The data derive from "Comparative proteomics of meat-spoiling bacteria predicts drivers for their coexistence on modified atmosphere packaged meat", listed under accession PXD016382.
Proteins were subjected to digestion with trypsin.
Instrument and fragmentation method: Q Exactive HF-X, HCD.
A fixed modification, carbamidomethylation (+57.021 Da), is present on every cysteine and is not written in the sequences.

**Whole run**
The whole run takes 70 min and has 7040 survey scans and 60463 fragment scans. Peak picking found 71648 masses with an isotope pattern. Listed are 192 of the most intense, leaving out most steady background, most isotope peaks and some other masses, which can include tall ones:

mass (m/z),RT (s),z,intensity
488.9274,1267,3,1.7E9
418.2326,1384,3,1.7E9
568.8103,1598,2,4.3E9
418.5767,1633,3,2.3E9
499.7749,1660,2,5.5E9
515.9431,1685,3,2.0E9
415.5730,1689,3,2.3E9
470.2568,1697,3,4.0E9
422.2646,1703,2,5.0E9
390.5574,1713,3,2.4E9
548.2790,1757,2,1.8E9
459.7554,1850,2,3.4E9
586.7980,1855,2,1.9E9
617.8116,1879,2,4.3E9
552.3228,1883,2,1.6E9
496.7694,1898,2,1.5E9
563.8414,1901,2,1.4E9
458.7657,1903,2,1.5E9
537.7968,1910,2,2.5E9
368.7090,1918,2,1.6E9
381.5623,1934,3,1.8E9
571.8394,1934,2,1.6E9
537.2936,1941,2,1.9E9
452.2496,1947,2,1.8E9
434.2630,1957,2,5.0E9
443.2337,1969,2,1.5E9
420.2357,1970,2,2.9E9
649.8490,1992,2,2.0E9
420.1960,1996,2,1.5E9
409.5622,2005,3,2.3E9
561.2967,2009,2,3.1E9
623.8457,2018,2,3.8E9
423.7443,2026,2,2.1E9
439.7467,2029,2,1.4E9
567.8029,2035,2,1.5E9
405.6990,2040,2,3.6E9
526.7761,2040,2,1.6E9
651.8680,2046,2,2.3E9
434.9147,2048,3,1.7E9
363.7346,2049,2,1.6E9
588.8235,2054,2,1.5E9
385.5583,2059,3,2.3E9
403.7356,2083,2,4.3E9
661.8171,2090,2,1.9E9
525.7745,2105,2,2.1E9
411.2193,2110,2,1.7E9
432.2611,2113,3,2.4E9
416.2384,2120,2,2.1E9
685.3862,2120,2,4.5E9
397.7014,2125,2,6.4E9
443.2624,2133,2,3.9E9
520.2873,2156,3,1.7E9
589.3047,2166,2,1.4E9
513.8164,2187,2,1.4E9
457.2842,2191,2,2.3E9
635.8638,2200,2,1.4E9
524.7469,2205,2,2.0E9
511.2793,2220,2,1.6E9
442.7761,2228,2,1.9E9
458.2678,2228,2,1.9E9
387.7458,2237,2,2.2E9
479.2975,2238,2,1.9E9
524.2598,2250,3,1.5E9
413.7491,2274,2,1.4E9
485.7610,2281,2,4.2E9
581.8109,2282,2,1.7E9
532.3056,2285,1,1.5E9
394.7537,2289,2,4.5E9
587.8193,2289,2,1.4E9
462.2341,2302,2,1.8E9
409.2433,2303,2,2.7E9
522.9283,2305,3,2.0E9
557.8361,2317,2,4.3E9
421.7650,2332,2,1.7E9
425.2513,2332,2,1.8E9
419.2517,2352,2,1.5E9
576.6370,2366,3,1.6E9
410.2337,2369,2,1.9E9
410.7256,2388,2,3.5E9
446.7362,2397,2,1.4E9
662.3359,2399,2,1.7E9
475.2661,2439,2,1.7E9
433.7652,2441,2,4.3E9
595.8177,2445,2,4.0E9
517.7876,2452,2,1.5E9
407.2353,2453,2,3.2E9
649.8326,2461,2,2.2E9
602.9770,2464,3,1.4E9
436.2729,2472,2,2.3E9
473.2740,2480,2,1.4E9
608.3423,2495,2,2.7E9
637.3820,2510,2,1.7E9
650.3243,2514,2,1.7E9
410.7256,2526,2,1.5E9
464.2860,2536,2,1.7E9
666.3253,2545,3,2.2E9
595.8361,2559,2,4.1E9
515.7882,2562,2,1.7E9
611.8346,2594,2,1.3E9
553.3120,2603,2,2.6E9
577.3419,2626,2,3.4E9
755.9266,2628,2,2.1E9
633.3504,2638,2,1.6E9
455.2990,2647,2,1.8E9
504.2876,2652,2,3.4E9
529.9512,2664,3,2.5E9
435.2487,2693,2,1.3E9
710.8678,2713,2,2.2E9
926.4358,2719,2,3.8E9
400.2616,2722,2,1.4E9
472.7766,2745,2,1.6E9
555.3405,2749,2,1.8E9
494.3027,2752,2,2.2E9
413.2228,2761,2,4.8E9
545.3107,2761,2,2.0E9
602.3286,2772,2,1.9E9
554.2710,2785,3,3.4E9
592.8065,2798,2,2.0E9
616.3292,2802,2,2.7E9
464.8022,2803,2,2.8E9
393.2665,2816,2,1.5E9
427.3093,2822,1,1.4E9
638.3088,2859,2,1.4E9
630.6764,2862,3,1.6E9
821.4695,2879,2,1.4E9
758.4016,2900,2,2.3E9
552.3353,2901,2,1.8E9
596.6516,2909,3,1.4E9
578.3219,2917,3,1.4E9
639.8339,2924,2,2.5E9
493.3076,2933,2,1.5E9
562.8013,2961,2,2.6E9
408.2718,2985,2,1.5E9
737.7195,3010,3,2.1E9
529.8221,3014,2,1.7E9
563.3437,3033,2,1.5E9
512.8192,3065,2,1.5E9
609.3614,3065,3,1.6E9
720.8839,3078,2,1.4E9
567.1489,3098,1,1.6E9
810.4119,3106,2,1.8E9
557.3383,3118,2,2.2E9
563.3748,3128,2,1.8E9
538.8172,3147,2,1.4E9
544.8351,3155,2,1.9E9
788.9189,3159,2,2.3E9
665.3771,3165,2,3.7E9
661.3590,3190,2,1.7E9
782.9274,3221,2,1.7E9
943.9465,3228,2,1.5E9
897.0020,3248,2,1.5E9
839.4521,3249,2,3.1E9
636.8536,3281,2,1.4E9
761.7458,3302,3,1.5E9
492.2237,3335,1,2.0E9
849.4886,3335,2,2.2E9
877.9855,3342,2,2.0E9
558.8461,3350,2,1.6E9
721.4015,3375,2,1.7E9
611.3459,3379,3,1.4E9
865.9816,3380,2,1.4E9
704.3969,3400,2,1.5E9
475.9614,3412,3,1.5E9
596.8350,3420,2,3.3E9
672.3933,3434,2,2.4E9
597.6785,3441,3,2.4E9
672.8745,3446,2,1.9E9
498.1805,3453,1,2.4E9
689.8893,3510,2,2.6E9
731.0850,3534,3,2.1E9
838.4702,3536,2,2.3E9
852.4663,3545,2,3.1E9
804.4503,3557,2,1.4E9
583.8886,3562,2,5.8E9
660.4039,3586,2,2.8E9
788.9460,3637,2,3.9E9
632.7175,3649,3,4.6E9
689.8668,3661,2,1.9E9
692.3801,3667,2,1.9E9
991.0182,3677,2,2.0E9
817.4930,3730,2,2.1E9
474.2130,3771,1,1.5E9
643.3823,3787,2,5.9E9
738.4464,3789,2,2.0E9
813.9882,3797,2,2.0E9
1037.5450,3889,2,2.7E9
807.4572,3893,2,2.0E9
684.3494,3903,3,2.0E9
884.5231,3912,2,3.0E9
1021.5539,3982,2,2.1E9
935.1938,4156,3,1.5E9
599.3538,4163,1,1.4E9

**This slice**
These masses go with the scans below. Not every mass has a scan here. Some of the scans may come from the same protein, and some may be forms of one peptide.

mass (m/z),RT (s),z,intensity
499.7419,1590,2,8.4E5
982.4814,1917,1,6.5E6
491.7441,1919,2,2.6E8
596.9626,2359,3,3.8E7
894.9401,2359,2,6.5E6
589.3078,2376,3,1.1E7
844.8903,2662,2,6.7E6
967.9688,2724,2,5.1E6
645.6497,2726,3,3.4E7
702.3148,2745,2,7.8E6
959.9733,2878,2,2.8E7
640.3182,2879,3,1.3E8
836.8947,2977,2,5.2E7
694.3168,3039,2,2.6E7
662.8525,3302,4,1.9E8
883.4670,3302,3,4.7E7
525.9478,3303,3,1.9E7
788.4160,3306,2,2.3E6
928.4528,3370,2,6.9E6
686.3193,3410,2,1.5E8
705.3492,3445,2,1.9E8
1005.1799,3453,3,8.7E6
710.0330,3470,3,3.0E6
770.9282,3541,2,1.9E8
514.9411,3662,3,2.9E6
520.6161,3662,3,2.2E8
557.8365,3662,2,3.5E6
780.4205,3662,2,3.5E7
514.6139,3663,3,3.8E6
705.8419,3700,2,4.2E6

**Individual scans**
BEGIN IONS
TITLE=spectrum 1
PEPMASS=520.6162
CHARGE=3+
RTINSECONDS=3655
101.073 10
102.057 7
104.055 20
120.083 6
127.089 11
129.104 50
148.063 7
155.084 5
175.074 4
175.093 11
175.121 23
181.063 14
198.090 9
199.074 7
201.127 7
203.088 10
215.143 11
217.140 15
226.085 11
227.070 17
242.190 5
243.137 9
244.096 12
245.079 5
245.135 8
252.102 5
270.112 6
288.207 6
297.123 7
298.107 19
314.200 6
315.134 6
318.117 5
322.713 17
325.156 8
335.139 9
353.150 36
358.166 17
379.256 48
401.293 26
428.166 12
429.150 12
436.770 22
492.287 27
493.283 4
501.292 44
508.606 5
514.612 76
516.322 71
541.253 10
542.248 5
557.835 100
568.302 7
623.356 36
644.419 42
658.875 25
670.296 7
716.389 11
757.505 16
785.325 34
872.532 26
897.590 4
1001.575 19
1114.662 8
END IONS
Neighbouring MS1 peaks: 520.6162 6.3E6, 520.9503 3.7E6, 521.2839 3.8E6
Sequence: QDAMLEDLKDLLR [99%]
Source protein: Dipeptidase PepV (CNY62_01645, A0A1D2LZC5)
Peak identities:
- y1, 175.121
- y2, 288.207
- y3, 401.293
- y4, 516.322
- y5, 644.419
- y5++, 322.713
- y6, 757.505
- y6++, 379.256
- y7, 872.532
- y7++, 436.770
- y8, 1001.575
- y8++, 501.292
- y9, 1114.662
- y9++, 557.835
- y10++, 623.356
- y11++, 658.875
- y12++, 716.389
- b2, 244.096
- b3, 315.134
- y5-NH3++, 314.200
- y8-H2O++, 492.287
- b2-H2O, 226.085
- b2-NH3, 227.070
- b3-H2O, 297.123
- b3-NH3, 298.107
- b4-H2O, 428.166
- b4-NH3, 429.150
- b5-H2O, 541.253
- b6-H2O, 670.296
- b7-H2O, 785.325
- a1, 101.073
- p-H2O+++, 514.612
- int(AM-CO), 175.093
- int(AM), 203.088
- int(LE-CO), 215.143
- int(ML-CO), 217.140
- int(LK), 242.190
- int(LE), 243.137
- int(ED), 245.079
- int(ML), 245.135
- int(DAM), 318.117
- int(LED), 358.166
- imm(E), 102.057
- imm(M), 104.055

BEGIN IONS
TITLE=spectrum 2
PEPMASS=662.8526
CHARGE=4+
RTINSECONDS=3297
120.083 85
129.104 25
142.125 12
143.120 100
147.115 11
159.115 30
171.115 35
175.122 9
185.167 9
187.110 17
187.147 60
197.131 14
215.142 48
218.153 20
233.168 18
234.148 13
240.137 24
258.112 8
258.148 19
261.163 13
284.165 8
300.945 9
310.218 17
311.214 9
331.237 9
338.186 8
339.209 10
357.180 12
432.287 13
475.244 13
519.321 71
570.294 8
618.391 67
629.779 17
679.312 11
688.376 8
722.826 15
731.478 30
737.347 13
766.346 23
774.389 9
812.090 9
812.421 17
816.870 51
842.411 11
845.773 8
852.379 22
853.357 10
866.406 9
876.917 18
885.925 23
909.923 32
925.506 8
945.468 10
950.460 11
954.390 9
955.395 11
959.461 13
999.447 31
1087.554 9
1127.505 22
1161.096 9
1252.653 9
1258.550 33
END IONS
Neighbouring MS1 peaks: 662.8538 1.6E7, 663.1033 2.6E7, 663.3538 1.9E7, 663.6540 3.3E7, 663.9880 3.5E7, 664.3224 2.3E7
Sequence: ITLFEDEKPSHVDGDSFLVSTLAK [99%]
Source protein: Dipeptidase PepV (CNY62_01645, A0A1D2LZC5)
Peak identities:
- y1, 147.115
- y2, 218.153
- y3, 331.237
- y4, 432.287
- y5, 519.321
- y6, 618.391
- y7, 731.478
- y12, 1252.653
- y20++, 1087.554
- y21++, 1161.096
- y21+++, 774.389
- y22+++, 812.090
- y23+++, 845.773
- b2, 215.142
- b15++, 842.411
- b16++, 885.925
- b17++, 959.461
- y1-H2O, 129.104
- b2-H2O, 197.131
- b3-H2O, 310.218
- b16-H2O++, 876.917
- b17-H2O++, 950.460
- a2, 187.147
- int(VS-CO), 159.115
- int(VS), 187.110
- int(LF-CO), 233.168
- int(LF), 261.163
- imm(F), 120.083
- y22+++ isotope, 812.421
Likely interfering peptide: GISVTSSVMQFDFDHYR (3+), giving b2 171.115, y1 175.122, b3 258.148, y2 338.186, y5 737.347, y6 852.379, y7 999.447, y8 1127.505, y9 1258.550

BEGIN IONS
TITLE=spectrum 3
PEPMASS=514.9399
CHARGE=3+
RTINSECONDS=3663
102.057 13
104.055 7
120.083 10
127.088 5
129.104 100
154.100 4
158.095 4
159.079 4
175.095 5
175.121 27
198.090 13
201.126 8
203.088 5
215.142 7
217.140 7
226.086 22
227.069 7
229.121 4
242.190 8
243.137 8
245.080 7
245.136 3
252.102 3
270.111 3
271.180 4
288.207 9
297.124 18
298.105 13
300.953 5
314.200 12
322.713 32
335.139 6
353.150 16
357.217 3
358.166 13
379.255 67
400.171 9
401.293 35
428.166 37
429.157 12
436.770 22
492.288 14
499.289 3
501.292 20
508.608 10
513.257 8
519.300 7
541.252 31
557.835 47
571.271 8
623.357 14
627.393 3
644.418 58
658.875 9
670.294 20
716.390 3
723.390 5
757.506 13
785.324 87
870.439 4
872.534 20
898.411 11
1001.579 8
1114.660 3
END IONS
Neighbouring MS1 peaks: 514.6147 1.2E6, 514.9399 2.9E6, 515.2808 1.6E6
Against scan 1, the neutral mass is about 17.03 Da lighter. The peaks in common include that scan's y7++, y8, y8++, y9, y9++, y10++, y11++ and y12++. Shifted by that mass: that scan's b2 to 227.069, b3 to 298.105.
Sequence: [-17.0265]-QDAMLEDLKDLLR [99%]
Source protein: Dipeptidase PepV (CNY62_01645, A0A1D2LZC5)
Peak identities:
- y1, 175.121
- y2, 288.207
- y3, 401.293
- y5, 644.418
- y5++, 322.713
- y6, 757.506
- y6++, 379.255
- y7, 872.534
- y7++, 436.770
- y8, 1001.579
- y8++, 501.292
- y9, 1114.660
- y9++, 557.835
- y10++, 623.357
- y11++, 658.875
- y12++, 716.390
- b2, 227.069
- b3, 298.105
- y1-NH3, 158.095
- y2-NH3, 271.180
- y5-NH3, 627.393
- y5-NH3++, 314.200
- y8-H2O++, 492.288
- a3, 270.111
- int(DL-CO), 201.126
- int(AM), 203.088
- int(LE-CO), 215.142
- int(ML-CO), 217.140
- int(DL), 229.121
- int(LK), 242.190
- int(LE), 243.137
- int(ED), 245.080
- int(ML), 245.136
- int(DLK), 357.217
- int(LED), 358.166
- imm(E), 102.057
- imm(M), 104.055

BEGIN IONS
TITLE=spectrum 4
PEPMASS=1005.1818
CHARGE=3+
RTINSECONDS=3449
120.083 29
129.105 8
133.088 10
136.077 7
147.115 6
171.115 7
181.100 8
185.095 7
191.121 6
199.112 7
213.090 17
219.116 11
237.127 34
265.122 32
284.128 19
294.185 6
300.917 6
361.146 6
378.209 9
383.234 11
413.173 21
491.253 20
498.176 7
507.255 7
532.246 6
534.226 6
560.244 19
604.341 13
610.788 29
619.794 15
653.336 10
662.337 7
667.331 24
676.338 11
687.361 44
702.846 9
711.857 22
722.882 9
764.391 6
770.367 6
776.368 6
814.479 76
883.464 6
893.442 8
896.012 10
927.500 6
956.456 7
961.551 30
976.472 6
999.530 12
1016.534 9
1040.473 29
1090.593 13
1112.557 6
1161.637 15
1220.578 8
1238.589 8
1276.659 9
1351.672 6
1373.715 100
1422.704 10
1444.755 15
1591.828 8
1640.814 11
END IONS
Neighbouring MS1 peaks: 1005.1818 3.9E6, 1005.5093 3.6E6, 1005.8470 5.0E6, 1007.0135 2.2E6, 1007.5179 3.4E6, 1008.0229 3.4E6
Sequence: TYLEKEEM[+15.9949]PTIAFAPDAEFPIINTEK [99%]
Source protein: Dipeptidase PepV (CNY62_01645, A0A1D2LZC5)
Peak identities:
- y1, 147.115
- y4, 491.253
- y5, 604.341
- y7, 814.479
- y8, 961.551
- y9, 1090.593
- y10, 1161.637
- y11, 1276.659
- y12, 1373.715
- y12++, 687.361
- y13, 1444.755
- y13++, 722.882
- y14, 1591.828
- b2, 265.122
- b3, 378.209
- b4, 507.255
- b6, 764.391
- b7, 893.442
- b8, 1040.473
- b10, 1238.589
- b10++, 619.794
- b11, 1351.672
- b11++, 676.338
- b12, 1422.704
- b12++, 711.857
- b14, 1640.814
- y1-H2O, 129.105
- b8-CH4SO, 976.472
- b10-H2O, 1220.578
- b10-H2O++, 610.788
- b11-H2O++, 667.331
- b12-H2O++, 702.846
- a2, 237.127
- int(PT-CO), 171.115
- int(PT-H2O), 181.100
- int(PD-CO), 185.095
- int(AF-CO), 191.121
- int(PT), 199.112
- int(PD), 213.090
- int(AF), 219.116
- int(APD), 284.128
- int(PTIA), 383.234
- int(PDAE), 413.173
- int(PDAEF), 560.244
- imm(F), 120.083
- imm(Y), 136.077

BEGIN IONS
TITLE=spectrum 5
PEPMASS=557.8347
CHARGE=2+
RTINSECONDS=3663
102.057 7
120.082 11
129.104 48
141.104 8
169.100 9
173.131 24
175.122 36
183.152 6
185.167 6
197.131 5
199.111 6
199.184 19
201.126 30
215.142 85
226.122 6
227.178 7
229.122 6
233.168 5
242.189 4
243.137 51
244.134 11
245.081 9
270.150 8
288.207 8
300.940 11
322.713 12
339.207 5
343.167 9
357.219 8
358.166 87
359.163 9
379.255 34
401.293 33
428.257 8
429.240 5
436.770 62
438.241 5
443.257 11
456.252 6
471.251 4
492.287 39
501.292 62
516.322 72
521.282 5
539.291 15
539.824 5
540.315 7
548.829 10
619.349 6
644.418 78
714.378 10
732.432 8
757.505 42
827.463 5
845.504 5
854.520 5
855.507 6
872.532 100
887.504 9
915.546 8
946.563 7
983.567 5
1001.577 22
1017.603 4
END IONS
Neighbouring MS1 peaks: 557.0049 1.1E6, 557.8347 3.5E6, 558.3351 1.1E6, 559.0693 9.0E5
Against scan 1, the neutral mass is about 445.17 Da lighter. The two peak together, so the shorter may have broken off the longer in the ion source. Recurring here: scan 1's y5, y5++, y6, y6++, y7, y7++, y8 and y8++.
Sequence: LEDLKDLLR [99%]
Source protein: Dipeptidase PepV (CNY62_01645, A0A1D2LZC5)
Peak identities:
- y1, 175.122
- y2, 288.207
- y3, 401.293
- y4, 516.322
- y5, 644.418
- y5++, 322.713
- y6, 757.505
- y6++, 379.255
- y7, 872.532
- y7++, 436.770
- y8, 1001.577
- y8++, 501.292
- b2, 243.137
- b3, 358.166
- b4, 471.251
- b6, 714.378
- b7, 827.463
- y7-H2O, 854.520
- y7-NH3, 855.507
- y7-NH3++, 428.257
- y8-H2O, 983.567
- y8-H2O++, 492.287
- a2, 215.142
- a4, 443.257
- p-H2O++, 548.829
- int(LL-CO), 199.184
- int(DL-CO), 201.126
- int(LL), 227.178
- int(DL), 229.122
- int(LK), 242.189
- int(KD), 244.134
- int(ED), 245.081
- int(DLK), 357.219
- imm(E), 102.057

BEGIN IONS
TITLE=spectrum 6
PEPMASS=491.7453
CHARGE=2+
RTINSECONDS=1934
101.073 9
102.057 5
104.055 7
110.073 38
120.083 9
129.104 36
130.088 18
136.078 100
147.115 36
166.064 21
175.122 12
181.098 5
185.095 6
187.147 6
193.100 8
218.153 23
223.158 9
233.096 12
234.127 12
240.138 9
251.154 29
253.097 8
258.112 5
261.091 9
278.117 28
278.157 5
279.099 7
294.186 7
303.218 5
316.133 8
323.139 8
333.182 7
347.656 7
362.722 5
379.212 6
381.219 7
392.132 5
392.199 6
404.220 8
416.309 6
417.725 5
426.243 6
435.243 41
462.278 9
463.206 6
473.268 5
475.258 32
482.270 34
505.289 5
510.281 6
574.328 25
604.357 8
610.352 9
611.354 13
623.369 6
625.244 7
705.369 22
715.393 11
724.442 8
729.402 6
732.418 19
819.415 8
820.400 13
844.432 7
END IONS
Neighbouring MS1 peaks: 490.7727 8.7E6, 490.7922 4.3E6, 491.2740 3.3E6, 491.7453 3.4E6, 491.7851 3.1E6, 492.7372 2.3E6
Sequence: YNMVAADAK [99%]
Source protein: Dipeptidase PepV (CNY62_01645, A0A1D2LZC5)
Peak identities:
- y1, 147.115
- y2, 218.153
- y3, 333.182
- y4, 404.220
- y5, 475.258
- y6, 574.328
- y7, 705.369
- y8, 819.415
- b2, 278.117
- y1-H2O, 129.104
- y1-NH3, 130.088
- b2-NH3, 261.091
- b3-NH3, 392.132
- int(AAD), 258.112
- imm(M), 104.055
- imm(Y), 136.078

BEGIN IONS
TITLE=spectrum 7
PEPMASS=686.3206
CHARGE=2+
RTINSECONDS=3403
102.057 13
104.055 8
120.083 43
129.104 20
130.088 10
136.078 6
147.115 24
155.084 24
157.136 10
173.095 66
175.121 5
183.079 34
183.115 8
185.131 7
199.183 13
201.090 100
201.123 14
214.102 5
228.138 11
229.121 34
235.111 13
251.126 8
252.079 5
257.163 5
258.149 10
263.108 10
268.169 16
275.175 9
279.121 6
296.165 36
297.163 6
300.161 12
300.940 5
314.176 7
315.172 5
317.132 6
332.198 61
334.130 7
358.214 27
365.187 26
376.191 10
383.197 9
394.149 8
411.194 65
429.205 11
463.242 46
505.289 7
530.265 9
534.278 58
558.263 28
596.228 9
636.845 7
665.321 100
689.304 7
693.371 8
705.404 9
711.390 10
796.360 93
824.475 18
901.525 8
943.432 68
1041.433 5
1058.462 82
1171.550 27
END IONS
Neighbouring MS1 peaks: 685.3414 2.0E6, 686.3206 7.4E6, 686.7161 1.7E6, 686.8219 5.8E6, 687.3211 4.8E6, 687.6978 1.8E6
Sequence: EALDFMMAMGQK [99%]
Source protein: Dipeptidase PepV (CNY62_01645, A0A1D2LZC5)
Peak identities:
- y1, 147.115
- y2, 275.175
- y3, 332.198
- y4, 463.242
- y5, 534.278
- y6, 665.321
- y7, 796.360
- y8, 943.432
- y9, 1058.462
- y10, 1171.550
- b2, 201.090
- b3, 314.176
- b4, 429.205
- y1-H2O, 129.104
- y1-NH3, 130.088
- y2-H2O, 257.163
- y2-NH3, 258.149
- y3-NH3, 315.172
- y9-NH3, 1041.433
- b2-H2O, 183.079
- b3-H2O, 296.165
- b4-H2O, 411.194
- b5-H2O, 558.263
- b6-H2O, 689.304
- a1, 102.057
- a2, 173.095
- int(AL-CO), 157.136
- int(AL), 185.131
- int(LD), 229.121
- int(DF-CO), 235.111
- int(FM-CO), 251.126
- int(DF), 263.108
- int(FM), 279.121
- int(ALD), 300.161
- int(MGQ), 317.132
- int(MMA), 334.130
- int(LDF), 376.191
- int(DFM), 394.149
- imm(M), 104.055
- imm(F), 120.083

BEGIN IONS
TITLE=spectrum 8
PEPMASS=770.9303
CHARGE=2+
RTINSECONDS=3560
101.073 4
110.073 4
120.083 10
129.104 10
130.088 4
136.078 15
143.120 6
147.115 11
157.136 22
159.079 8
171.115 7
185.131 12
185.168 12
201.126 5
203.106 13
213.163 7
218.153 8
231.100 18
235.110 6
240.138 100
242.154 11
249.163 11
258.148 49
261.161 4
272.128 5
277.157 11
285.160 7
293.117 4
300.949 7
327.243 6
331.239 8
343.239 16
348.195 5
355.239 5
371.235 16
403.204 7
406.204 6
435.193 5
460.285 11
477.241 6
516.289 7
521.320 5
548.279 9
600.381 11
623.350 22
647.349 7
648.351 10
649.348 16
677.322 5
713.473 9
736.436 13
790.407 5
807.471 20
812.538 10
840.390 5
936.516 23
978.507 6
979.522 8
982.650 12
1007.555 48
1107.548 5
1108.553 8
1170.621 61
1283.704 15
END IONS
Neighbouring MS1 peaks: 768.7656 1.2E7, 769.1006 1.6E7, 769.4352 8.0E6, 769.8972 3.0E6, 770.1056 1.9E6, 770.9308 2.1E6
Sequence: ASVIYAEAIYELAK [99%]
Source protein: Dipeptidase PepV (CNY62_01645, A0A1D2LZC5)
Peak identities:
- y1, 147.115
- y2, 218.153
- y3, 331.239
- y4, 460.285
- y5, 623.350
- y6, 736.436
- y7, 807.471
- y8, 936.516
- y9, 1007.555
- y10, 1170.621
- y11, 1283.704
- b2, 159.079
- b3, 258.148
- b4, 371.235
- y1-H2O, 129.104
- y1-NH3, 130.088
- y2-NH3, 201.126
- b3-H2O, 240.138
- b5-H2O, 516.289
- a4, 343.239
- int(AI-CO), 157.136
- int(AI), 185.131
- int(VI-CO), 185.168
- int(VI), 213.163
- int(YA), 235.110
- int(IY-CO), 249.163
- int(AEA), 272.128
- int(IY), 277.157
- int(YE), 293.117
- int(IYA), 348.195
- int(IYE), 406.204
- int(YAEA), 435.193
- int(IYAE), 477.241
- imm(Y), 136.078

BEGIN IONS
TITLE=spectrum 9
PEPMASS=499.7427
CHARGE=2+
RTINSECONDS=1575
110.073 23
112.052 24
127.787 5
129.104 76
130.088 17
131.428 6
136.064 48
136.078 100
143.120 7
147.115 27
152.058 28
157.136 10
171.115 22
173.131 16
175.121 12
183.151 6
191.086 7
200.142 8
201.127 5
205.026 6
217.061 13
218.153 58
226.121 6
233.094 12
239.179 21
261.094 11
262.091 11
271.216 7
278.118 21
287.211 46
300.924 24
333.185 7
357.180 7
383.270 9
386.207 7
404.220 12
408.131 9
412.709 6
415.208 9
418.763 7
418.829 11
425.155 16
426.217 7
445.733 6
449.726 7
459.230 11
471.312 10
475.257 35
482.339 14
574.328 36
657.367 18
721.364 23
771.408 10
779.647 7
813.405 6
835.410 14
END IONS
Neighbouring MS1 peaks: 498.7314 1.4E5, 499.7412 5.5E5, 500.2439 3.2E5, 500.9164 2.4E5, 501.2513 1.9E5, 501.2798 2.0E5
Compared with scan 6, this peptide measures about 15.99 Da heavier. Recurring here: scan 6's b2, y1, y2, y3, y4, y5 and y6. Moved by the same mass: that scan's y7 to 721.364, y8 to 835.410.
Sequence: YNM[+15.9949]VAADAK [99%]
Source protein: Dipeptidase PepV (CNY62_01645, A0A1D2LZC5)
Peak identities:
- y1, 147.115
- y2, 218.153
- y3, 333.185
- y4, 404.220
- y5, 475.257
- y6, 574.328
- y7, 721.364
- y8, 835.410
- b2, 278.118
- b3, 425.155
- y1-H2O, 129.104
- y1-NH3, 130.088
- y2-H2O, 200.142
- y2-NH3, 201.127
- y4-H2O, 386.207
- y7-CH4SO, 657.367
- y8-CH4SO, 771.408
- b2-NH3, 261.094
- b3-NH3, 408.131
- int(VAAD), 357.180
- imm(Y), 136.078

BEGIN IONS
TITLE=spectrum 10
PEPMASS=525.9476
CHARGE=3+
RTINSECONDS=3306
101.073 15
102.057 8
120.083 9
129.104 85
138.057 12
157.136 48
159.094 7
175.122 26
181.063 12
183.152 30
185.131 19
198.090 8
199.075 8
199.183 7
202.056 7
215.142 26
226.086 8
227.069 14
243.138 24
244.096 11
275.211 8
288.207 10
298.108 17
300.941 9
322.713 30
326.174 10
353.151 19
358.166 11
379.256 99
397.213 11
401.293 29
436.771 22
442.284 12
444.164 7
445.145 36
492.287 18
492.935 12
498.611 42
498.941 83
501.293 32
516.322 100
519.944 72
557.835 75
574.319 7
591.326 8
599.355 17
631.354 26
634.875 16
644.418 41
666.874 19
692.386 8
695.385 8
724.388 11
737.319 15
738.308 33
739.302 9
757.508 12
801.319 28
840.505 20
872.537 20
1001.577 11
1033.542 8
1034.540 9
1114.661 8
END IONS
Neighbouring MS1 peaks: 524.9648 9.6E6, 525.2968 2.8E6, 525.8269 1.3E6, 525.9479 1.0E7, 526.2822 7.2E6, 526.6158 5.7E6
Against scan 1, this peptide measures about 15.99 Da heavier. Recurring here: scan 1's y6, y6++, y7, y7++, y8, y8++, y9 and y9++. Moved by the same mass, divided by the ion's charge: that scan's y10++ to 631.354, y11++ to 666.874, y12++ to 724.388.
Sequence: QDAM[+15.9949]LEDLKDLLR [99%]
Source protein: Dipeptidase PepV (CNY62_01645, A0A1D2LZC5)
Peak identities:
- y1, 175.122
- y2, 288.207
- y3, 401.293
- y4, 516.322
- y5, 644.418
- y5++, 322.713
- y6, 757.508
- y6++, 379.256
- y7, 872.537
- y7++, 436.771
- y8, 1001.577
- y8++, 501.293
- y9, 1114.661
- y9++, 557.835
- y10++, 631.354
- y11++, 666.874
- y12++, 724.388
- b2, 244.096
- y8-H2O++, 492.287
- y10-CH4SO++, 599.355
- y11-CH4SO++, 634.875
- y12-CH4SO++, 692.386
- b2-H2O, 226.086
- b2-NH3, 227.069
- b3-NH3, 298.108
- b4-H2O, 444.164
- b4-NH3, 445.145
- b7-H2O, 801.319
- a1, 101.073
- p-H2O+++, 519.944
- int(LE-CO), 215.142
- int(LE), 243.138
- int(LED), 358.166
- imm(E), 102.057

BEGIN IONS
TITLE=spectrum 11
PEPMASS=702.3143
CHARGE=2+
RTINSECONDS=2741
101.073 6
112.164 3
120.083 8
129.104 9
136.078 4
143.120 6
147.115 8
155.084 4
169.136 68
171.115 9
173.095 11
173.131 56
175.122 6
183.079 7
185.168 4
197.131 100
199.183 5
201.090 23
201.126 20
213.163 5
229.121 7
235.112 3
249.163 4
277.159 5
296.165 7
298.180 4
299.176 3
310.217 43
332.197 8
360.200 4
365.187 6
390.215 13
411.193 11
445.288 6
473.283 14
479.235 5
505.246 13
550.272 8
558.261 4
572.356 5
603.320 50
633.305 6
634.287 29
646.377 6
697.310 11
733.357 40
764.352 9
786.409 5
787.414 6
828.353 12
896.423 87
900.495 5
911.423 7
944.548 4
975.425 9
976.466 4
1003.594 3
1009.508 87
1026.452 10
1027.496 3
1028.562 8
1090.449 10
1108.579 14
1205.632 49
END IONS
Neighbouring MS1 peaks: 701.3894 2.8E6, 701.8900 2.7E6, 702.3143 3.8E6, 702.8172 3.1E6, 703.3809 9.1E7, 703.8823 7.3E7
Against scan 7, this peptide measures about 31.99 Da heavier. The peaks in common include scan 7's b2, y1 and y3. Moved by the same mass: scan 7's y6 to 697.310, y7 to 828.353, y8 to 975.425, y9 to 1090.449.
Sequence: EALDFMM[+15.9949]AM[+15.9949]GQK [85%]
Source protein: Dipeptidase PepV (CNY62_01645, A0A1D2LZC5)
Peak identities:
- y1, 147.115
- y3, 332.197
- y4, 479.235
- y5, 550.272
- y6, 697.310
- y7, 828.353
- y8, 975.425
- y9, 1090.449
- b2, 201.090
- y1-H2O, 129.104
- y7-CH4SO, 764.352
- y8-CH4SO, 911.423
- y9-CH4SO, 1026.452
- b2-H2O, 183.079
- b3-H2O, 296.165
- b4-H2O, 411.193
- b5-H2O, 558.261
- a2, 173.095
- imm(Q), 101.073
- imm(F), 120.083

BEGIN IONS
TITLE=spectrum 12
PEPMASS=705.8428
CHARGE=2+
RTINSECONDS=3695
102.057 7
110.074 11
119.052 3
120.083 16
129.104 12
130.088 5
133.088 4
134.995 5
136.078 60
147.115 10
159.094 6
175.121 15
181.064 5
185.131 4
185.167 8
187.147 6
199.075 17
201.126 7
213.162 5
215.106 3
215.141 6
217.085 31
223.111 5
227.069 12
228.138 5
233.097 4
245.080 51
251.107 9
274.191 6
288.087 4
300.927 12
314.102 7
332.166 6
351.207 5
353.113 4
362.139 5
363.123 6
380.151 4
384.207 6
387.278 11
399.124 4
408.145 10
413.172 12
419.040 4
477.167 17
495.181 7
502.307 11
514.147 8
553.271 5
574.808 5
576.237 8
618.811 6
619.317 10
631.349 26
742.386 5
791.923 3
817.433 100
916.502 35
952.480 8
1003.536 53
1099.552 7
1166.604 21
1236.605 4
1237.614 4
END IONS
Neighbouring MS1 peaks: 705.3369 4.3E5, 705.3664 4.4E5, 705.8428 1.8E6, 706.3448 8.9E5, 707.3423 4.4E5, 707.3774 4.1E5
Sequence: N[+0.9840]EYSVWEDLVR [99%]
Source protein: Dipeptidase PepV (CNY62_01645, A0A1D2LZC5)
Peak identities:
- y1, 175.121
- y2, 274.191
- y3, 387.278
- y4, 502.307
- y5, 631.349
- y6, 817.433
- y7, 916.502
- y8, 1003.536
- y9, 1166.604
- b2, 245.080
- b3, 408.145
- b4, 495.181
- b2-H2O, 227.069
- b4-H2O, 477.167
- b5-H2O, 576.237
- a2, 217.085
- a3, 380.151
- int(LV-CO), 185.167
- int(LV), 213.162
- int(YS-CO), 223.111
- int(YS-H2O), 233.097
- int(YS), 251.107
- imm(E), 102.057
- imm(Y), 136.078
- imm(W), 159.094

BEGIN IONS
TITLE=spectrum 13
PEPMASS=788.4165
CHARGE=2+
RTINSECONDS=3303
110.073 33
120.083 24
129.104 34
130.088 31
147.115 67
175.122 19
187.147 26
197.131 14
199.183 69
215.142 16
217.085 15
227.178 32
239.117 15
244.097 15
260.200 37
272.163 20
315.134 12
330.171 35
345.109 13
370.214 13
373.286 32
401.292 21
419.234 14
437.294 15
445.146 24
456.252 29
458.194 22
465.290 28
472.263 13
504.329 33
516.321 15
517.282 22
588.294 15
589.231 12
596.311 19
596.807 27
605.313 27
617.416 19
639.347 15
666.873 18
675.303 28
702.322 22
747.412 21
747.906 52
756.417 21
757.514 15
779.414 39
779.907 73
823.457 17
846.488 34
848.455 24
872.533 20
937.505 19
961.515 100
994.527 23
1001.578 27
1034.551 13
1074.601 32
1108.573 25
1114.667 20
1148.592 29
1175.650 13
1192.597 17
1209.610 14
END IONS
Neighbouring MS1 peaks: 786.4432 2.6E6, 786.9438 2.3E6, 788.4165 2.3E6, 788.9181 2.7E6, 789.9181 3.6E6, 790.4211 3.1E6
Same neutral mass as scan 10, at another charge and at about the same time. Recurring here: scan 10's b2, y1, y3, y4, y7, y8, y9 and y11++.
Sequence: QDAM[+15.9949]LEDLKDLLR [99%]
Source protein: Dipeptidase PepV (CNY62_01645, A0A1D2LZC5)
Peak identities:
- y1, 175.122
- y3, 401.292
- y4, 516.321
- y7, 872.533
- y8, 1001.578
- y9, 1114.667
- y11++, 666.873
- b2, 244.097
- b3, 315.134
- b4-NH3, 445.146
- p-CH4SO++, 756.417
- p-H2O++, 779.414
- p-NH3++, 779.907
Likely interfering peptide: TDLVNSVAEATELSK (2+), giving y1 147.115, b2 217.085, b3 330.171, y8 848.455, y10 1034.551, y11 1148.592

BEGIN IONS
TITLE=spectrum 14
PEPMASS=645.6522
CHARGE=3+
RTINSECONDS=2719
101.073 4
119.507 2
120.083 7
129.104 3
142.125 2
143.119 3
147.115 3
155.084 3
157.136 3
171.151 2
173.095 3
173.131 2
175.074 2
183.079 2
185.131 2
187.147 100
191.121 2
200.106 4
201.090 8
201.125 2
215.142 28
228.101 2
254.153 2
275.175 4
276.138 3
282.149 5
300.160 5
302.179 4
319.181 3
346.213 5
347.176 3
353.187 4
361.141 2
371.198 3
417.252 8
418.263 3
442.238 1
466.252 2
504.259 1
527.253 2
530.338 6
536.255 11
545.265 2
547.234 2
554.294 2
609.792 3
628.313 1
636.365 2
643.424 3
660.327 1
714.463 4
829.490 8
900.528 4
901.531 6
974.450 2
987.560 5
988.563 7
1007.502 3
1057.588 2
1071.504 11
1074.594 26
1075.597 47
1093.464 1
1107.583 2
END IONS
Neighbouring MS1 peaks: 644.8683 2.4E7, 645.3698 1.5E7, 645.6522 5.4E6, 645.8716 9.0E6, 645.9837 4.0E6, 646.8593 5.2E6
Sequence: EAVAFGAAFPGAADTM[+15.9949]HQK [90%]
Source protein: Dipeptidase PepV (CNY62_01645, A0A1D2LZC5)
Peak identities:
- y1, 147.115
- y2, 275.175
- y5, 660.327
- y9, 974.450
- y10, 1071.504
- y10++, 536.255
- y11++, 609.792
- b2, 201.090
- b3, 300.160
- b4, 371.198
- y1-H2O, 129.104
- y10-CH4SO, 1007.502
- y10-CH4SO++, 504.259
- y10-H2O++, 527.253
- b2-H2O, 183.079
- b3-H2O, 282.149
- b4-H2O, 353.187
- b7-H2O, 628.313
- a2, 173.095
- imm(Q), 101.073
- imm(F), 120.083
Likely interfering peptide: TISSADALIAAGAK (2+), giving b2 215.142, y4 346.213, y5 417.252, y6 530.338, y7 643.424, y8 714.463, y9 829.490, y10 900.528, y11 987.560, y12 1074.594

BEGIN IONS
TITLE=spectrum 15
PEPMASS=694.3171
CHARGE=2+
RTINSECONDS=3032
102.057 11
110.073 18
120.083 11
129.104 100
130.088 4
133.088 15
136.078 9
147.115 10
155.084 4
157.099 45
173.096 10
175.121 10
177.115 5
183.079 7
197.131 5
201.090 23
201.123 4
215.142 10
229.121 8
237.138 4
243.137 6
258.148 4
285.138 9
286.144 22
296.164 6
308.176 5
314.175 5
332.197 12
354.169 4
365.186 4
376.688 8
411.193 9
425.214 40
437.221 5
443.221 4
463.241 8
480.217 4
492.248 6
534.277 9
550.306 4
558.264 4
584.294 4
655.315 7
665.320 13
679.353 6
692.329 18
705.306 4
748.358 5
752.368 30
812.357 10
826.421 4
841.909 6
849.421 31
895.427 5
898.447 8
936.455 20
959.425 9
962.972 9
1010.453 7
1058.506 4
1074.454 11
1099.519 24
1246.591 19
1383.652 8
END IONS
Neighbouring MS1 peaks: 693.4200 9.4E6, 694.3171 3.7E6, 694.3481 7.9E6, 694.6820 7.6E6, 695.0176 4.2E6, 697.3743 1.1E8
Compared with scan 11, this peptide measures about 15.99 Da lighter. Shared peaks include scan 11's b2, y1 and y3. Shifted by that mass: that scan's y4 to 463.241, y5 to 534.277, y7 to 812.357, y8 to 959.425, y9 to 1074.454.
Sequence: EALDFM[+15.9949]MAMGQK [99%]
Source protein: Dipeptidase PepV (CNY62_01645, A0A1D2LZC5)
Peak identities:
- y1, 147.115
- y3, 332.197
- y4, 463.241
- y5, 534.277
- y6, 665.320
- y7, 812.357
- y8, 959.425
- y8++, 480.217
- y9, 1074.454
- b2, 201.090
- b3, 314.175
- y1-H2O, 129.104
- y1-NH3, 130.088
- y2-NH3, 258.148
- y7-CH4SO, 748.358
- y8-CH4SO, 895.427
- y9-CH4SO, 1010.453
- b2-H2O, 183.079
- b3-H2O, 296.164
- b4-H2O, 411.193
- b5-H2O, 558.264
- b6-H2O, 705.306
- a1, 102.057
- a2, 173.096
- imm(F), 120.083
Likely interfering peptide: GVEIEAVHFYSPPYTSER (3+), giving b2 157.099, y1 175.121, b3 286.144, y4 492.248, y5 655.315, y6 752.368, y7 849.421, y8 936.455, y9 1099.519, y10 1246.591, y11 1383.652

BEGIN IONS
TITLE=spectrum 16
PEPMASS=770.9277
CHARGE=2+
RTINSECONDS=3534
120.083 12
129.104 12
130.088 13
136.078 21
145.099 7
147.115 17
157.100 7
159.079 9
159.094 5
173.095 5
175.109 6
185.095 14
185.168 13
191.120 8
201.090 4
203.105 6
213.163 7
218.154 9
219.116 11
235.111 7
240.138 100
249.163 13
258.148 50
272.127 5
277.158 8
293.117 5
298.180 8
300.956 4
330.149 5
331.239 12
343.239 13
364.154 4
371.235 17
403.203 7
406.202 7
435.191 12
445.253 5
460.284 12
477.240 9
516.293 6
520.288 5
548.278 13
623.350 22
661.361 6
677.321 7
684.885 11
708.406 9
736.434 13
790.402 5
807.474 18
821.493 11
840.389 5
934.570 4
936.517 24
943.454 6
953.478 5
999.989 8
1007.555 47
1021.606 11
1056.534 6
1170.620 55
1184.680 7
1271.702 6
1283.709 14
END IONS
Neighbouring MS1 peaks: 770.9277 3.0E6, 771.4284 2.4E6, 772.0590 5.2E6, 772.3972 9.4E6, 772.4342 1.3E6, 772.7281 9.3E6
The same precursor as scan 8 and at about the same time. The peaks in common include scan 8's y4, y5, y6, y7, y8, y9, y10 and y11.
Sequence: ASVIYAEAIYELAK [99%]
Source protein: Dipeptidase PepV (CNY62_01645, A0A1D2LZC5)
Peak identities:
- y1, 147.115
- y2, 218.154
- y3, 331.239
- y4, 460.284
- y5, 623.350
- y6, 736.434
- y7, 807.474
- y8, 936.517
- y9, 1007.555
- y10, 1170.620
- y11, 1283.709
- b2, 159.079
- b3, 258.148
- b4, 371.235
- y1-H2O, 129.104
- y1-NH3, 130.088
- b3-H2O, 240.138
- b5-H2O, 516.293
- a4, 343.239
- int(AE-CO), 173.095
- int(VI-CO), 185.168
- int(AE), 201.090
- int(VI), 213.163
- int(YA), 235.111
- int(IY-CO), 249.163
- int(AEA), 272.127
- int(IY), 277.158
- int(YE), 293.117
- int(YAE), 364.154
- int(IYE), 406.202
- int(YAEA), 435.191
- int(IYAE), 477.240
- imm(Y), 136.078

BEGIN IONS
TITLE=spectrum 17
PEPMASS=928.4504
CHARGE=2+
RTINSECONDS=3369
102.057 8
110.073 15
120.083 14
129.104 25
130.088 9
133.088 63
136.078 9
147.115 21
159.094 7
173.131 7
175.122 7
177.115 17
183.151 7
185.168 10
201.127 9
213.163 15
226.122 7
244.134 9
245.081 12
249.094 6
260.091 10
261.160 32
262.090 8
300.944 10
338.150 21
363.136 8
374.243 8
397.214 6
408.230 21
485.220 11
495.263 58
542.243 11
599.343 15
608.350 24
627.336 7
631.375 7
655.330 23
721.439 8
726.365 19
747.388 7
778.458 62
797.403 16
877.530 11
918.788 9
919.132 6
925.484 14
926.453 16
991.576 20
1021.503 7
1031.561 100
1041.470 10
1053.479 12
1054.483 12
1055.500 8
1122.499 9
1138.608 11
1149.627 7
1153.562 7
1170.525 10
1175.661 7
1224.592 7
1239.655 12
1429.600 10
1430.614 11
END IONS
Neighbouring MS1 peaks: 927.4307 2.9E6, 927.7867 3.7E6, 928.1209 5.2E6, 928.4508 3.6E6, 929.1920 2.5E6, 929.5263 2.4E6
Sequence: DESGDLTM[+15.9949]NVGLLSFNK [99%]
Source protein: Dipeptidase PepV (CNY62_01645, A0A1D2LZC5)
Peak identities:
- y1, 147.115
- y2, 261.160
- y3, 408.230
- y4, 495.263
- y5, 608.350
- y6, 721.439
- y7, 778.458
- y8, 877.530
- y9, 991.576
- y10, 1138.608
- y11, 1239.655
- b2, 245.081
- y1-H2O, 129.104
- y1-NH3, 130.088
- y2-NH3, 244.134
- y11-CH4SO, 1175.661
- int(SGD), 260.091
- int(TM[+15.9949]N), 363.136
- imm(E), 102.057
- imm(F), 120.083

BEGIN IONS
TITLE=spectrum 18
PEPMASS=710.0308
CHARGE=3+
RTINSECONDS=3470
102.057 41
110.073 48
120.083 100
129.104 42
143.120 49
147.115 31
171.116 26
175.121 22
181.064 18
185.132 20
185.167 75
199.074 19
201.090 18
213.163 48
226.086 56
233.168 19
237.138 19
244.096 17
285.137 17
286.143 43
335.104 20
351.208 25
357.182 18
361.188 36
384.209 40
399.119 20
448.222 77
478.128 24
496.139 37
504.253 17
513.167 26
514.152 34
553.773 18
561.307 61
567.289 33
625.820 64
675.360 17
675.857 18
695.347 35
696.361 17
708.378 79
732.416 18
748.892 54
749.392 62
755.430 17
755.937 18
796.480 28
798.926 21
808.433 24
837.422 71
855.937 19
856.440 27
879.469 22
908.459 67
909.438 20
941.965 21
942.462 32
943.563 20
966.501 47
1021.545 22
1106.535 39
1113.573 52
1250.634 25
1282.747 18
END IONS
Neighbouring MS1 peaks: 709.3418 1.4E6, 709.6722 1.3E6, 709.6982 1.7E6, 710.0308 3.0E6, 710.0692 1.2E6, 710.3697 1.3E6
Sequence: VLAEKCEFELAEFISGER at M+1 [99%]
Source protein: Dipeptidase PepV (CNY62_01645, A0A1D2LZC5)
Peak identities:
- y1, 175.121
- y3, 361.188
- y4, 448.222
- y5, 561.307
- y6, 708.378
- y7, 837.422
- y8, 908.459
- y9, 1021.545
- b2, 213.163
- b9, 1106.535
- b9++, 553.773
- y10-NH3++, 567.289
- a2, 185.167
- imm(E), 102.057
- imm(F), 120.083

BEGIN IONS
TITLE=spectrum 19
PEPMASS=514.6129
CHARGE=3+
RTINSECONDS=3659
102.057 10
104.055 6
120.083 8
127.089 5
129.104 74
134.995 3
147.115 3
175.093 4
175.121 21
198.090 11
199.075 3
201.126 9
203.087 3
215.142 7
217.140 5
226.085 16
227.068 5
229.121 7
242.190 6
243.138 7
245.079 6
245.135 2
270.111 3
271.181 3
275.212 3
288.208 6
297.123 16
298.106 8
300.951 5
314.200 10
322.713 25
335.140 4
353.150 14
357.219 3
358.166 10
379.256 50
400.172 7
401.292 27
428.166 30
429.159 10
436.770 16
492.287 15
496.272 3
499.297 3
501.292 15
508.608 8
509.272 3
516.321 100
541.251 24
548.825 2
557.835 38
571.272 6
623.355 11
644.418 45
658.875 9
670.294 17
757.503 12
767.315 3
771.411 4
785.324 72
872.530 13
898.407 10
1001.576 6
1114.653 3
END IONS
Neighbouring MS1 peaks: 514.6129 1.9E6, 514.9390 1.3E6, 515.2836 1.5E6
Compared with scan 1, the neutral mass is about 18.01 Da lighter. Recurring here: that scan's y7, y7++, y8, y8++, y9, y9++, y10++ and y11++. Moved by the same mass: that scan's b2 to 226.085, b3 to 297.123.
Sequence: QD[-18.0106]AMLEDLKDLLR [85%]
Source protein: Dipeptidase PepV (CNY62_01645, A0A1D2LZC5)
Peak identities:
- y1, 175.121
- y2, 288.208
- y3, 401.292
- y4, 516.321
- y5, 644.418
- y5++, 322.713
- y6, 757.503
- y6++, 379.256
- y7, 872.530
- y7++, 436.770
- y8, 1001.576
- y8++, 501.292
- y9, 1114.653
- y9++, 557.835
- y10++, 623.355
- y11++, 658.875
- b2, 226.085
- b3, 297.123
- b4, 428.166
- b5, 541.251
- b6, 670.294
- b7, 785.324
- b8, 898.407
- b10++, 571.272
- y2-NH3, 271.181
- y4-NH3, 499.297
- y5-NH3++, 314.200
- y8-H2O++, 492.287
- y9-H2O++, 548.825
- b7-H2O, 767.315
- a2, 198.090
- a4, 400.172
- p-H2O+++, 508.608
- p++, 771.411
- int(AM-CO), 175.093
- int(DL-CO), 201.126
- int(AM), 203.087
- int(LE-CO), 215.142
- int(ML-CO), 217.140
- int(ED-H2O), 227.068
- int(DL), 229.121
- int(LK), 242.190
- int(LE), 243.138
- int(ED), 245.079
- int(ML), 245.135
- int(DLK), 357.219
- int(LED), 358.166
- imm(E), 102.057
- imm(M), 104.055

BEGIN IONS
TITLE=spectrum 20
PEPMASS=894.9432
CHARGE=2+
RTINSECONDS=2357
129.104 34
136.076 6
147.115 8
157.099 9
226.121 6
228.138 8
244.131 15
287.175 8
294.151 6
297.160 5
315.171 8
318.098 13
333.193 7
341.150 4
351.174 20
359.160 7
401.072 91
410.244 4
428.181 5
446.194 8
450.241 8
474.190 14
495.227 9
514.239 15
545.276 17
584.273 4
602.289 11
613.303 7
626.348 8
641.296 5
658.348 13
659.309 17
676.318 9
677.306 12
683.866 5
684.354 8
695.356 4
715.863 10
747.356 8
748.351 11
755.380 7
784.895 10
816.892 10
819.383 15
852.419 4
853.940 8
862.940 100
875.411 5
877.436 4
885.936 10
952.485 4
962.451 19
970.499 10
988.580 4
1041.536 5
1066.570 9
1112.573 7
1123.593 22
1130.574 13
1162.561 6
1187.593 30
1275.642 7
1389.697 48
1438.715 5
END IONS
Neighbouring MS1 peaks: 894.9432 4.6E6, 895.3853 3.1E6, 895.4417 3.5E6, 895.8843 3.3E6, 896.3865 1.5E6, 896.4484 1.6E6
Sequence: GVSDDKGPTIAAYYGM[+15.9949]K [99%]
Source protein: Dipeptidase PepV (CNY62_01645, A0A1D2LZC5)
Peak identities:
- y1, 147.115
- y2, 294.151
- y3, 351.174
- y4, 514.239
- y5, 677.306
- y6, 748.351
- y7, 819.383
- y10, 1130.574
- y11, 1187.593
- y12++, 658.348
- y13++, 715.863
- y15++, 816.892
- b2, 157.099
- b3, 244.131
- b4, 359.160
- b5, 474.190
- b6, 602.289
- b7, 659.309
- b10, 970.499
- b11, 1041.536
- b12, 1112.573
- b13, 1275.642
- b14, 1438.715
- y3-CH4SO, 287.175
- y4-CH4SO, 450.241
- y5-CH4SO, 613.303
- y7-CH4SO, 755.380
- y10-CH4SO, 1066.570
- y11-CH4SO, 1123.593
- y12-CH4SO++, 626.348
- y13-CH4SO++, 683.866
- y15-CH4SO++, 784.895
- b3-H2O, 226.121
- b4-H2O, 341.150
- b6-H2O, 584.273
- b7-H2O, 641.296
- b10-H2O, 952.485
- a2, 129.104
- a5, 446.194
- p-CH4SO++, 862.940
- p-H2O++, 885.936
- int(SDD), 318.098
- imm(Y), 136.076

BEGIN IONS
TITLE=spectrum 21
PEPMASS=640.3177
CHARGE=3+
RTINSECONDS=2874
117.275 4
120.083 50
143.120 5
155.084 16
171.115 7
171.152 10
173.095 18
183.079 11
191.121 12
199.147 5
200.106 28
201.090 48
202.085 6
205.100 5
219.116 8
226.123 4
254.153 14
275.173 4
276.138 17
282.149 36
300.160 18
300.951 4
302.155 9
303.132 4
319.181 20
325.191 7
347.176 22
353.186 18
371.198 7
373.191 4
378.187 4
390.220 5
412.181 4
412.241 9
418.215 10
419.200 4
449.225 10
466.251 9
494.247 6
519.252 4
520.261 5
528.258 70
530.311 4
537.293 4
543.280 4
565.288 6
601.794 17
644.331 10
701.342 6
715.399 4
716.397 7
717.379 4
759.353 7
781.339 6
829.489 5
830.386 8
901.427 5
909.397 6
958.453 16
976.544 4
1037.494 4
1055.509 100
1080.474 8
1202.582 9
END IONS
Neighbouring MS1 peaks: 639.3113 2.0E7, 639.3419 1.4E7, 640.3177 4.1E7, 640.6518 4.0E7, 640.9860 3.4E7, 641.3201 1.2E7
Relative to scan 14, this peptide measures about 16.00 Da lighter. Recurring here: scan 14's b2, b3, b4 and y2. Moved by the same mass, divided by the ion's charge: that scan's y5 to 644.331, y9 to 958.453, y10 to 1055.509, y10++ to 528.258, y11++ to 601.794.
Sequence: EAVAFGAAFPGAADTMHQK [99%]
Source protein: Dipeptidase PepV (CNY62_01645, A0A1D2LZC5)
Peak identities:
- y2, 275.173
- y3, 412.241
- y4, 543.280
- y5, 644.331
- y6, 759.353
- y8, 901.427
- y9, 958.453
- y10, 1055.509
- y10++, 528.258
- y11, 1202.582
- y11++, 601.794
- y14++, 701.342
- b2, 201.090
- b3, 300.160
- b4, 371.198
- y10-H2O, 1037.494
- y10-H2O++, 519.252
- b2-H2O, 183.079
- b3-H2O, 282.149
- b4-H2O, 353.186
- a2, 173.095
- int(AV-CO), 143.120
- int(PG), 155.084
- int(AV), 171.115
- int(AF-CO), 191.121
- int(GAA), 200.106
- int(FG), 205.100
- int(AF), 219.116
- int(PGA), 226.123
- int(AFG), 276.138
- int(FPG), 302.155
- int(AFGA), 347.176
- int(AFPG), 373.191
- imm(F), 120.083

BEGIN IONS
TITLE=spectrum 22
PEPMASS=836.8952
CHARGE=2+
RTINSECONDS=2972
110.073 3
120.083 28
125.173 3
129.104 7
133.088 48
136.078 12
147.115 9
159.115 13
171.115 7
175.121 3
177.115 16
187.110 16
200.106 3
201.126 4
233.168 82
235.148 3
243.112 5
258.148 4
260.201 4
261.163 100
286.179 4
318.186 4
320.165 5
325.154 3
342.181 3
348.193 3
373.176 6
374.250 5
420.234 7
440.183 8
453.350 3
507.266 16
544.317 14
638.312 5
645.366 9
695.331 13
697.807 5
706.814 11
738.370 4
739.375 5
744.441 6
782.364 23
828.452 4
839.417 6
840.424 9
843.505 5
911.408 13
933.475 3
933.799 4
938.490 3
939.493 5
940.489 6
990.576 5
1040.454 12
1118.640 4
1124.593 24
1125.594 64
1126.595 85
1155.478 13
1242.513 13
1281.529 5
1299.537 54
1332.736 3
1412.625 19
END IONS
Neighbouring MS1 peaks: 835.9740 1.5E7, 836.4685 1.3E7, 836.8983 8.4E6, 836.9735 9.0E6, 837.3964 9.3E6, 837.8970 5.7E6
Sequence: LFIGSDEESGMSCLK [99%]
Source protein: Dipeptidase PepV (CNY62_01645, A0A1D2LZC5)
Peak identities:
- y1, 147.115
- y2, 260.201
- y3, 420.234
- y4, 507.266
- y5, 638.312
- y6, 695.331
- y7, 782.364
- y8, 911.408
- y9, 1040.454
- y10, 1155.478
- y11, 1242.513
- y12, 1299.537
- y13, 1412.625
- y13++, 706.814
- b2, 261.163
- b3, 374.250
- y1-H2O, 129.104
- y12-H2O, 1281.529
- y13-H2O++, 697.807
- a2, 233.168
- int(IG), 171.115
- int(IGS), 258.148
- int(FIG), 318.186
- int(IGSD), 373.176
- imm(F), 120.083

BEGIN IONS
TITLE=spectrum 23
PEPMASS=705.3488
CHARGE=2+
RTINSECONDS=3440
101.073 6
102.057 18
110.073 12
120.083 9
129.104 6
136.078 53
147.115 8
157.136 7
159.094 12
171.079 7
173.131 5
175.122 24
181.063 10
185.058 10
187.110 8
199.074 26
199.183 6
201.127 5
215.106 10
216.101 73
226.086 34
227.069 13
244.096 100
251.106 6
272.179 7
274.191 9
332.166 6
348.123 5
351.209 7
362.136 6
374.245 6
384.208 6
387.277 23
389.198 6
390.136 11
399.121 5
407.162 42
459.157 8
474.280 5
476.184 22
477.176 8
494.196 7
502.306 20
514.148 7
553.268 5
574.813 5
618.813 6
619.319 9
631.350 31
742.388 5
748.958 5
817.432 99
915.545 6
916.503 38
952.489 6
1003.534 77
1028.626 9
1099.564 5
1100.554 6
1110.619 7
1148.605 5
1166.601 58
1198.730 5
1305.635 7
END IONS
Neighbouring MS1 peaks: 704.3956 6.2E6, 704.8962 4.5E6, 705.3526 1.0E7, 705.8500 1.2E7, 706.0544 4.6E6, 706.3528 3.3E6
Compared with scan 12, this peptide measures about 0.99 Da lighter. Recurring here: scan 12's y2, y3, y4, y5, y6, y7, y8 and y9. Moved by the same mass: that scan's b2 to 244.096, b3 to 407.162, b4 to 494.196.
Sequence: NEYSVWEDLVR [99%]
Source protein: Dipeptidase PepV (CNY62_01645, A0A1D2LZC5)
Peak identities:
- y1, 175.122
- y2, 274.191
- y3, 387.277
- y4, 502.306
- y5, 631.350
- y6, 817.432
- y7, 916.503
- y8, 1003.534
- y9, 1166.601
- b2, 244.096
- b3, 407.162
- b4, 494.196
- b2-H2O, 226.086
- b2-NH3, 227.069
- b3-NH3, 390.136
- b4-H2O, 476.184
- a2, 216.101
- int(SV), 187.110
- int(YS), 251.106
- imm(E), 102.057
- imm(Y), 136.078
- imm(W), 159.094
Likely interfering peptide: EDGDDVFVHFSAIQSDGFK (3+), giving y1 147.115, y3 351.209, y5 553.268, y9 952.489, y10 1099.564

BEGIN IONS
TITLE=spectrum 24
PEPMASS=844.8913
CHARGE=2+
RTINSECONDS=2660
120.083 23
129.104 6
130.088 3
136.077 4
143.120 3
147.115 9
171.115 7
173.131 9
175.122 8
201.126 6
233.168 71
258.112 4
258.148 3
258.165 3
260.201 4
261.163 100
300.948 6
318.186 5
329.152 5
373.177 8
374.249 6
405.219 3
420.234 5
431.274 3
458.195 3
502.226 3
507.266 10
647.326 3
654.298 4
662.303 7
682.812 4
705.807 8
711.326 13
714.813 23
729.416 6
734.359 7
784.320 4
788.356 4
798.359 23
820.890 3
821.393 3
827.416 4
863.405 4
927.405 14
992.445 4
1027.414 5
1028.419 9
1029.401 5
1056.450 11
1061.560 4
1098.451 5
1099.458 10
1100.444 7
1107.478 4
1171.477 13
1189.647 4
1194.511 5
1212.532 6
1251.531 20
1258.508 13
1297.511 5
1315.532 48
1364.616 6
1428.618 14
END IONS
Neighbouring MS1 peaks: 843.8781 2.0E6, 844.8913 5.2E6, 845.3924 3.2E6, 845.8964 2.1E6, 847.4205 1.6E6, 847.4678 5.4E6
Compared with scan 22, this peptide measures about 15.99 Da heavier. Shared peaks include that scan's b2, b3, y1, y2, y3 and y4. Shifted by that mass: scan 22's y5 to 654.298, y6 to 711.326, y7 to 798.359, y8 to 927.405, y9 to 1056.450.
Sequence: LFIGSDEESGM[+15.9949]SCLK [99%]
Source protein: Dipeptidase PepV (CNY62_01645, A0A1D2LZC5)
Peak identities:
- y1, 147.115
- y2, 260.201
- y3, 420.234
- y4, 507.266
- y5, 654.298
- y6, 711.326
- y7, 798.359
- y8, 927.405
- y9, 1056.450
- y10, 1171.477
- y11, 1258.508
- y12, 1315.532
- y13, 1428.618
- y13++, 714.813
- b2, 261.163
- b3, 374.249
- b4, 431.274
- y1-H2O, 129.104
- y1-NH3, 130.088
- y6-CH4SO, 647.326
- y7-CH4SO, 734.359
- y8-CH4SO, 863.405
- y9-CH4SO, 992.445
- y10-CH4SO, 1107.478
- y11-CH4SO, 1194.511
- y12-H2O, 1297.511
- y13-CH4SO, 1364.616
- y13-CH4SO++, 682.812
- y13-H2O++, 705.807
- b12-H2O, 1251.531
- a2, 233.168
- int(IG-CO), 143.120
- int(IG), 171.115
- int(IGS), 258.148
- int(FIG), 318.186
- int(IGSD), 373.177
- int(FIGS), 405.219
- imm(F), 120.083

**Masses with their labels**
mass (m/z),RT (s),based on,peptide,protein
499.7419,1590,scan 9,YNM[+15.9949]VAADAK,Dipeptidase PepV (A0A1D2LZC5)
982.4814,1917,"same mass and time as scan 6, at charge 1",YNMVAADAK,Dipeptidase PepV (A0A1D2LZC5)
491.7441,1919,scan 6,YNMVAADAK,Dipeptidase PepV (A0A1D2LZC5)
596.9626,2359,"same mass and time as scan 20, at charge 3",GVSDDKGPTIAAYYGM[+15.9949]K,Dipeptidase PepV (A0A1D2LZC5)
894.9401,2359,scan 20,GVSDDKGPTIAAYYGM[+15.9949]K,Dipeptidase PepV (A0A1D2LZC5)
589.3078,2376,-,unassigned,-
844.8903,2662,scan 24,LFIGSDEESGM[+15.9949]SCLK,Dipeptidase PepV (A0A1D2LZC5)
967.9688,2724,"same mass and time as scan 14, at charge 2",EAVAFGAAFPGAADTM[+15.9949]HQK,Dipeptidase PepV (A0A1D2LZC5)
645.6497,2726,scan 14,EAVAFGAAFPGAADTM[+15.9949]HQK,Dipeptidase PepV (A0A1D2LZC5)
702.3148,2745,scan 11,EALDFMM[+15.9949]AM[+15.9949]GQK,Dipeptidase PepV (A0A1D2LZC5)
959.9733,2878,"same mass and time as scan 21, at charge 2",EAVAFGAAFPGAADTMHQK,Dipeptidase PepV (A0A1D2LZC5)
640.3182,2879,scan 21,EAVAFGAAFPGAADTMHQK,Dipeptidase PepV (A0A1D2LZC5)
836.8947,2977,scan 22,LFIGSDEESGMSCLK,Dipeptidase PepV (A0A1D2LZC5)
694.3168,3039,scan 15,EALDFM[+15.9949]MAMGQK,Dipeptidase PepV (A0A1D2LZC5)
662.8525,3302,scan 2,ITLFEDEKPSHVDGDSFLVSTLAK,Dipeptidase PepV (A0A1D2LZC5)
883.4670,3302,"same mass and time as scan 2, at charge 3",ITLFEDEKPSHVDGDSFLVSTLAK,Dipeptidase PepV (A0A1D2LZC5)
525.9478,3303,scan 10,QDAM[+15.9949]LEDLKDLLR,Dipeptidase PepV (A0A1D2LZC5)
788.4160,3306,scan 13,QDAM[+15.9949]LEDLKDLLR,Dipeptidase PepV (A0A1D2LZC5)
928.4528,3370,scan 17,DESGDLTM[+15.9949]NVGLLSFNK,Dipeptidase PepV (A0A1D2LZC5)
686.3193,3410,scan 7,EALDFMMAMGQK,Dipeptidase PepV (A0A1D2LZC5)
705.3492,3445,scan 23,NEYSVWEDLVR,Dipeptidase PepV (A0A1D2LZC5)
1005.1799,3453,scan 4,TYLEKEEM[+15.9949]PTIAFAPDAEFPIINTEK,Dipeptidase PepV (A0A1D2LZC5)
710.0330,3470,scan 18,VLAEKCEFELAEFISGER at M+1,Dipeptidase PepV (A0A1D2LZC5)
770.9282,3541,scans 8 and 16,ASVIYAEAIYELAK,Dipeptidase PepV (A0A1D2LZC5)
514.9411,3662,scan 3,[-17.0265]-QDAMLEDLKDLLR,Dipeptidase PepV (A0A1D2LZC5)
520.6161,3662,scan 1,QDAMLEDLKDLLR,Dipeptidase PepV (A0A1D2LZC5)
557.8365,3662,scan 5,LEDLKDLLR,Dipeptidase PepV (A0A1D2LZC5)
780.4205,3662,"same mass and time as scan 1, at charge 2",QDAMLEDLKDLLR,Dipeptidase PepV (A0A1D2LZC5)
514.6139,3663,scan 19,QD[-18.0106]AMLEDLKDLLR,Dipeptidase PepV (A0A1D2LZC5)
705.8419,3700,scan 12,N[+0.9840]EYSVWEDLVR,Dipeptidase PepV (A0A1D2LZC5)

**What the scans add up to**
- Scans 1, 2, 3, 4, 5, 6, 7, 8, 9, 10, 11, 12, 13, 14, 15, 16, 17, 18, 19, 20, 21, 22, 23 and 24: 13 peptides of Dipeptidase PepV (CNY62_01645, A0A1D2LZC5). These scans cover residues 14-26, 48-59, 116-132, 147-187, 200-226, 325-341, 376-399 and 425-468 of its 468 residues.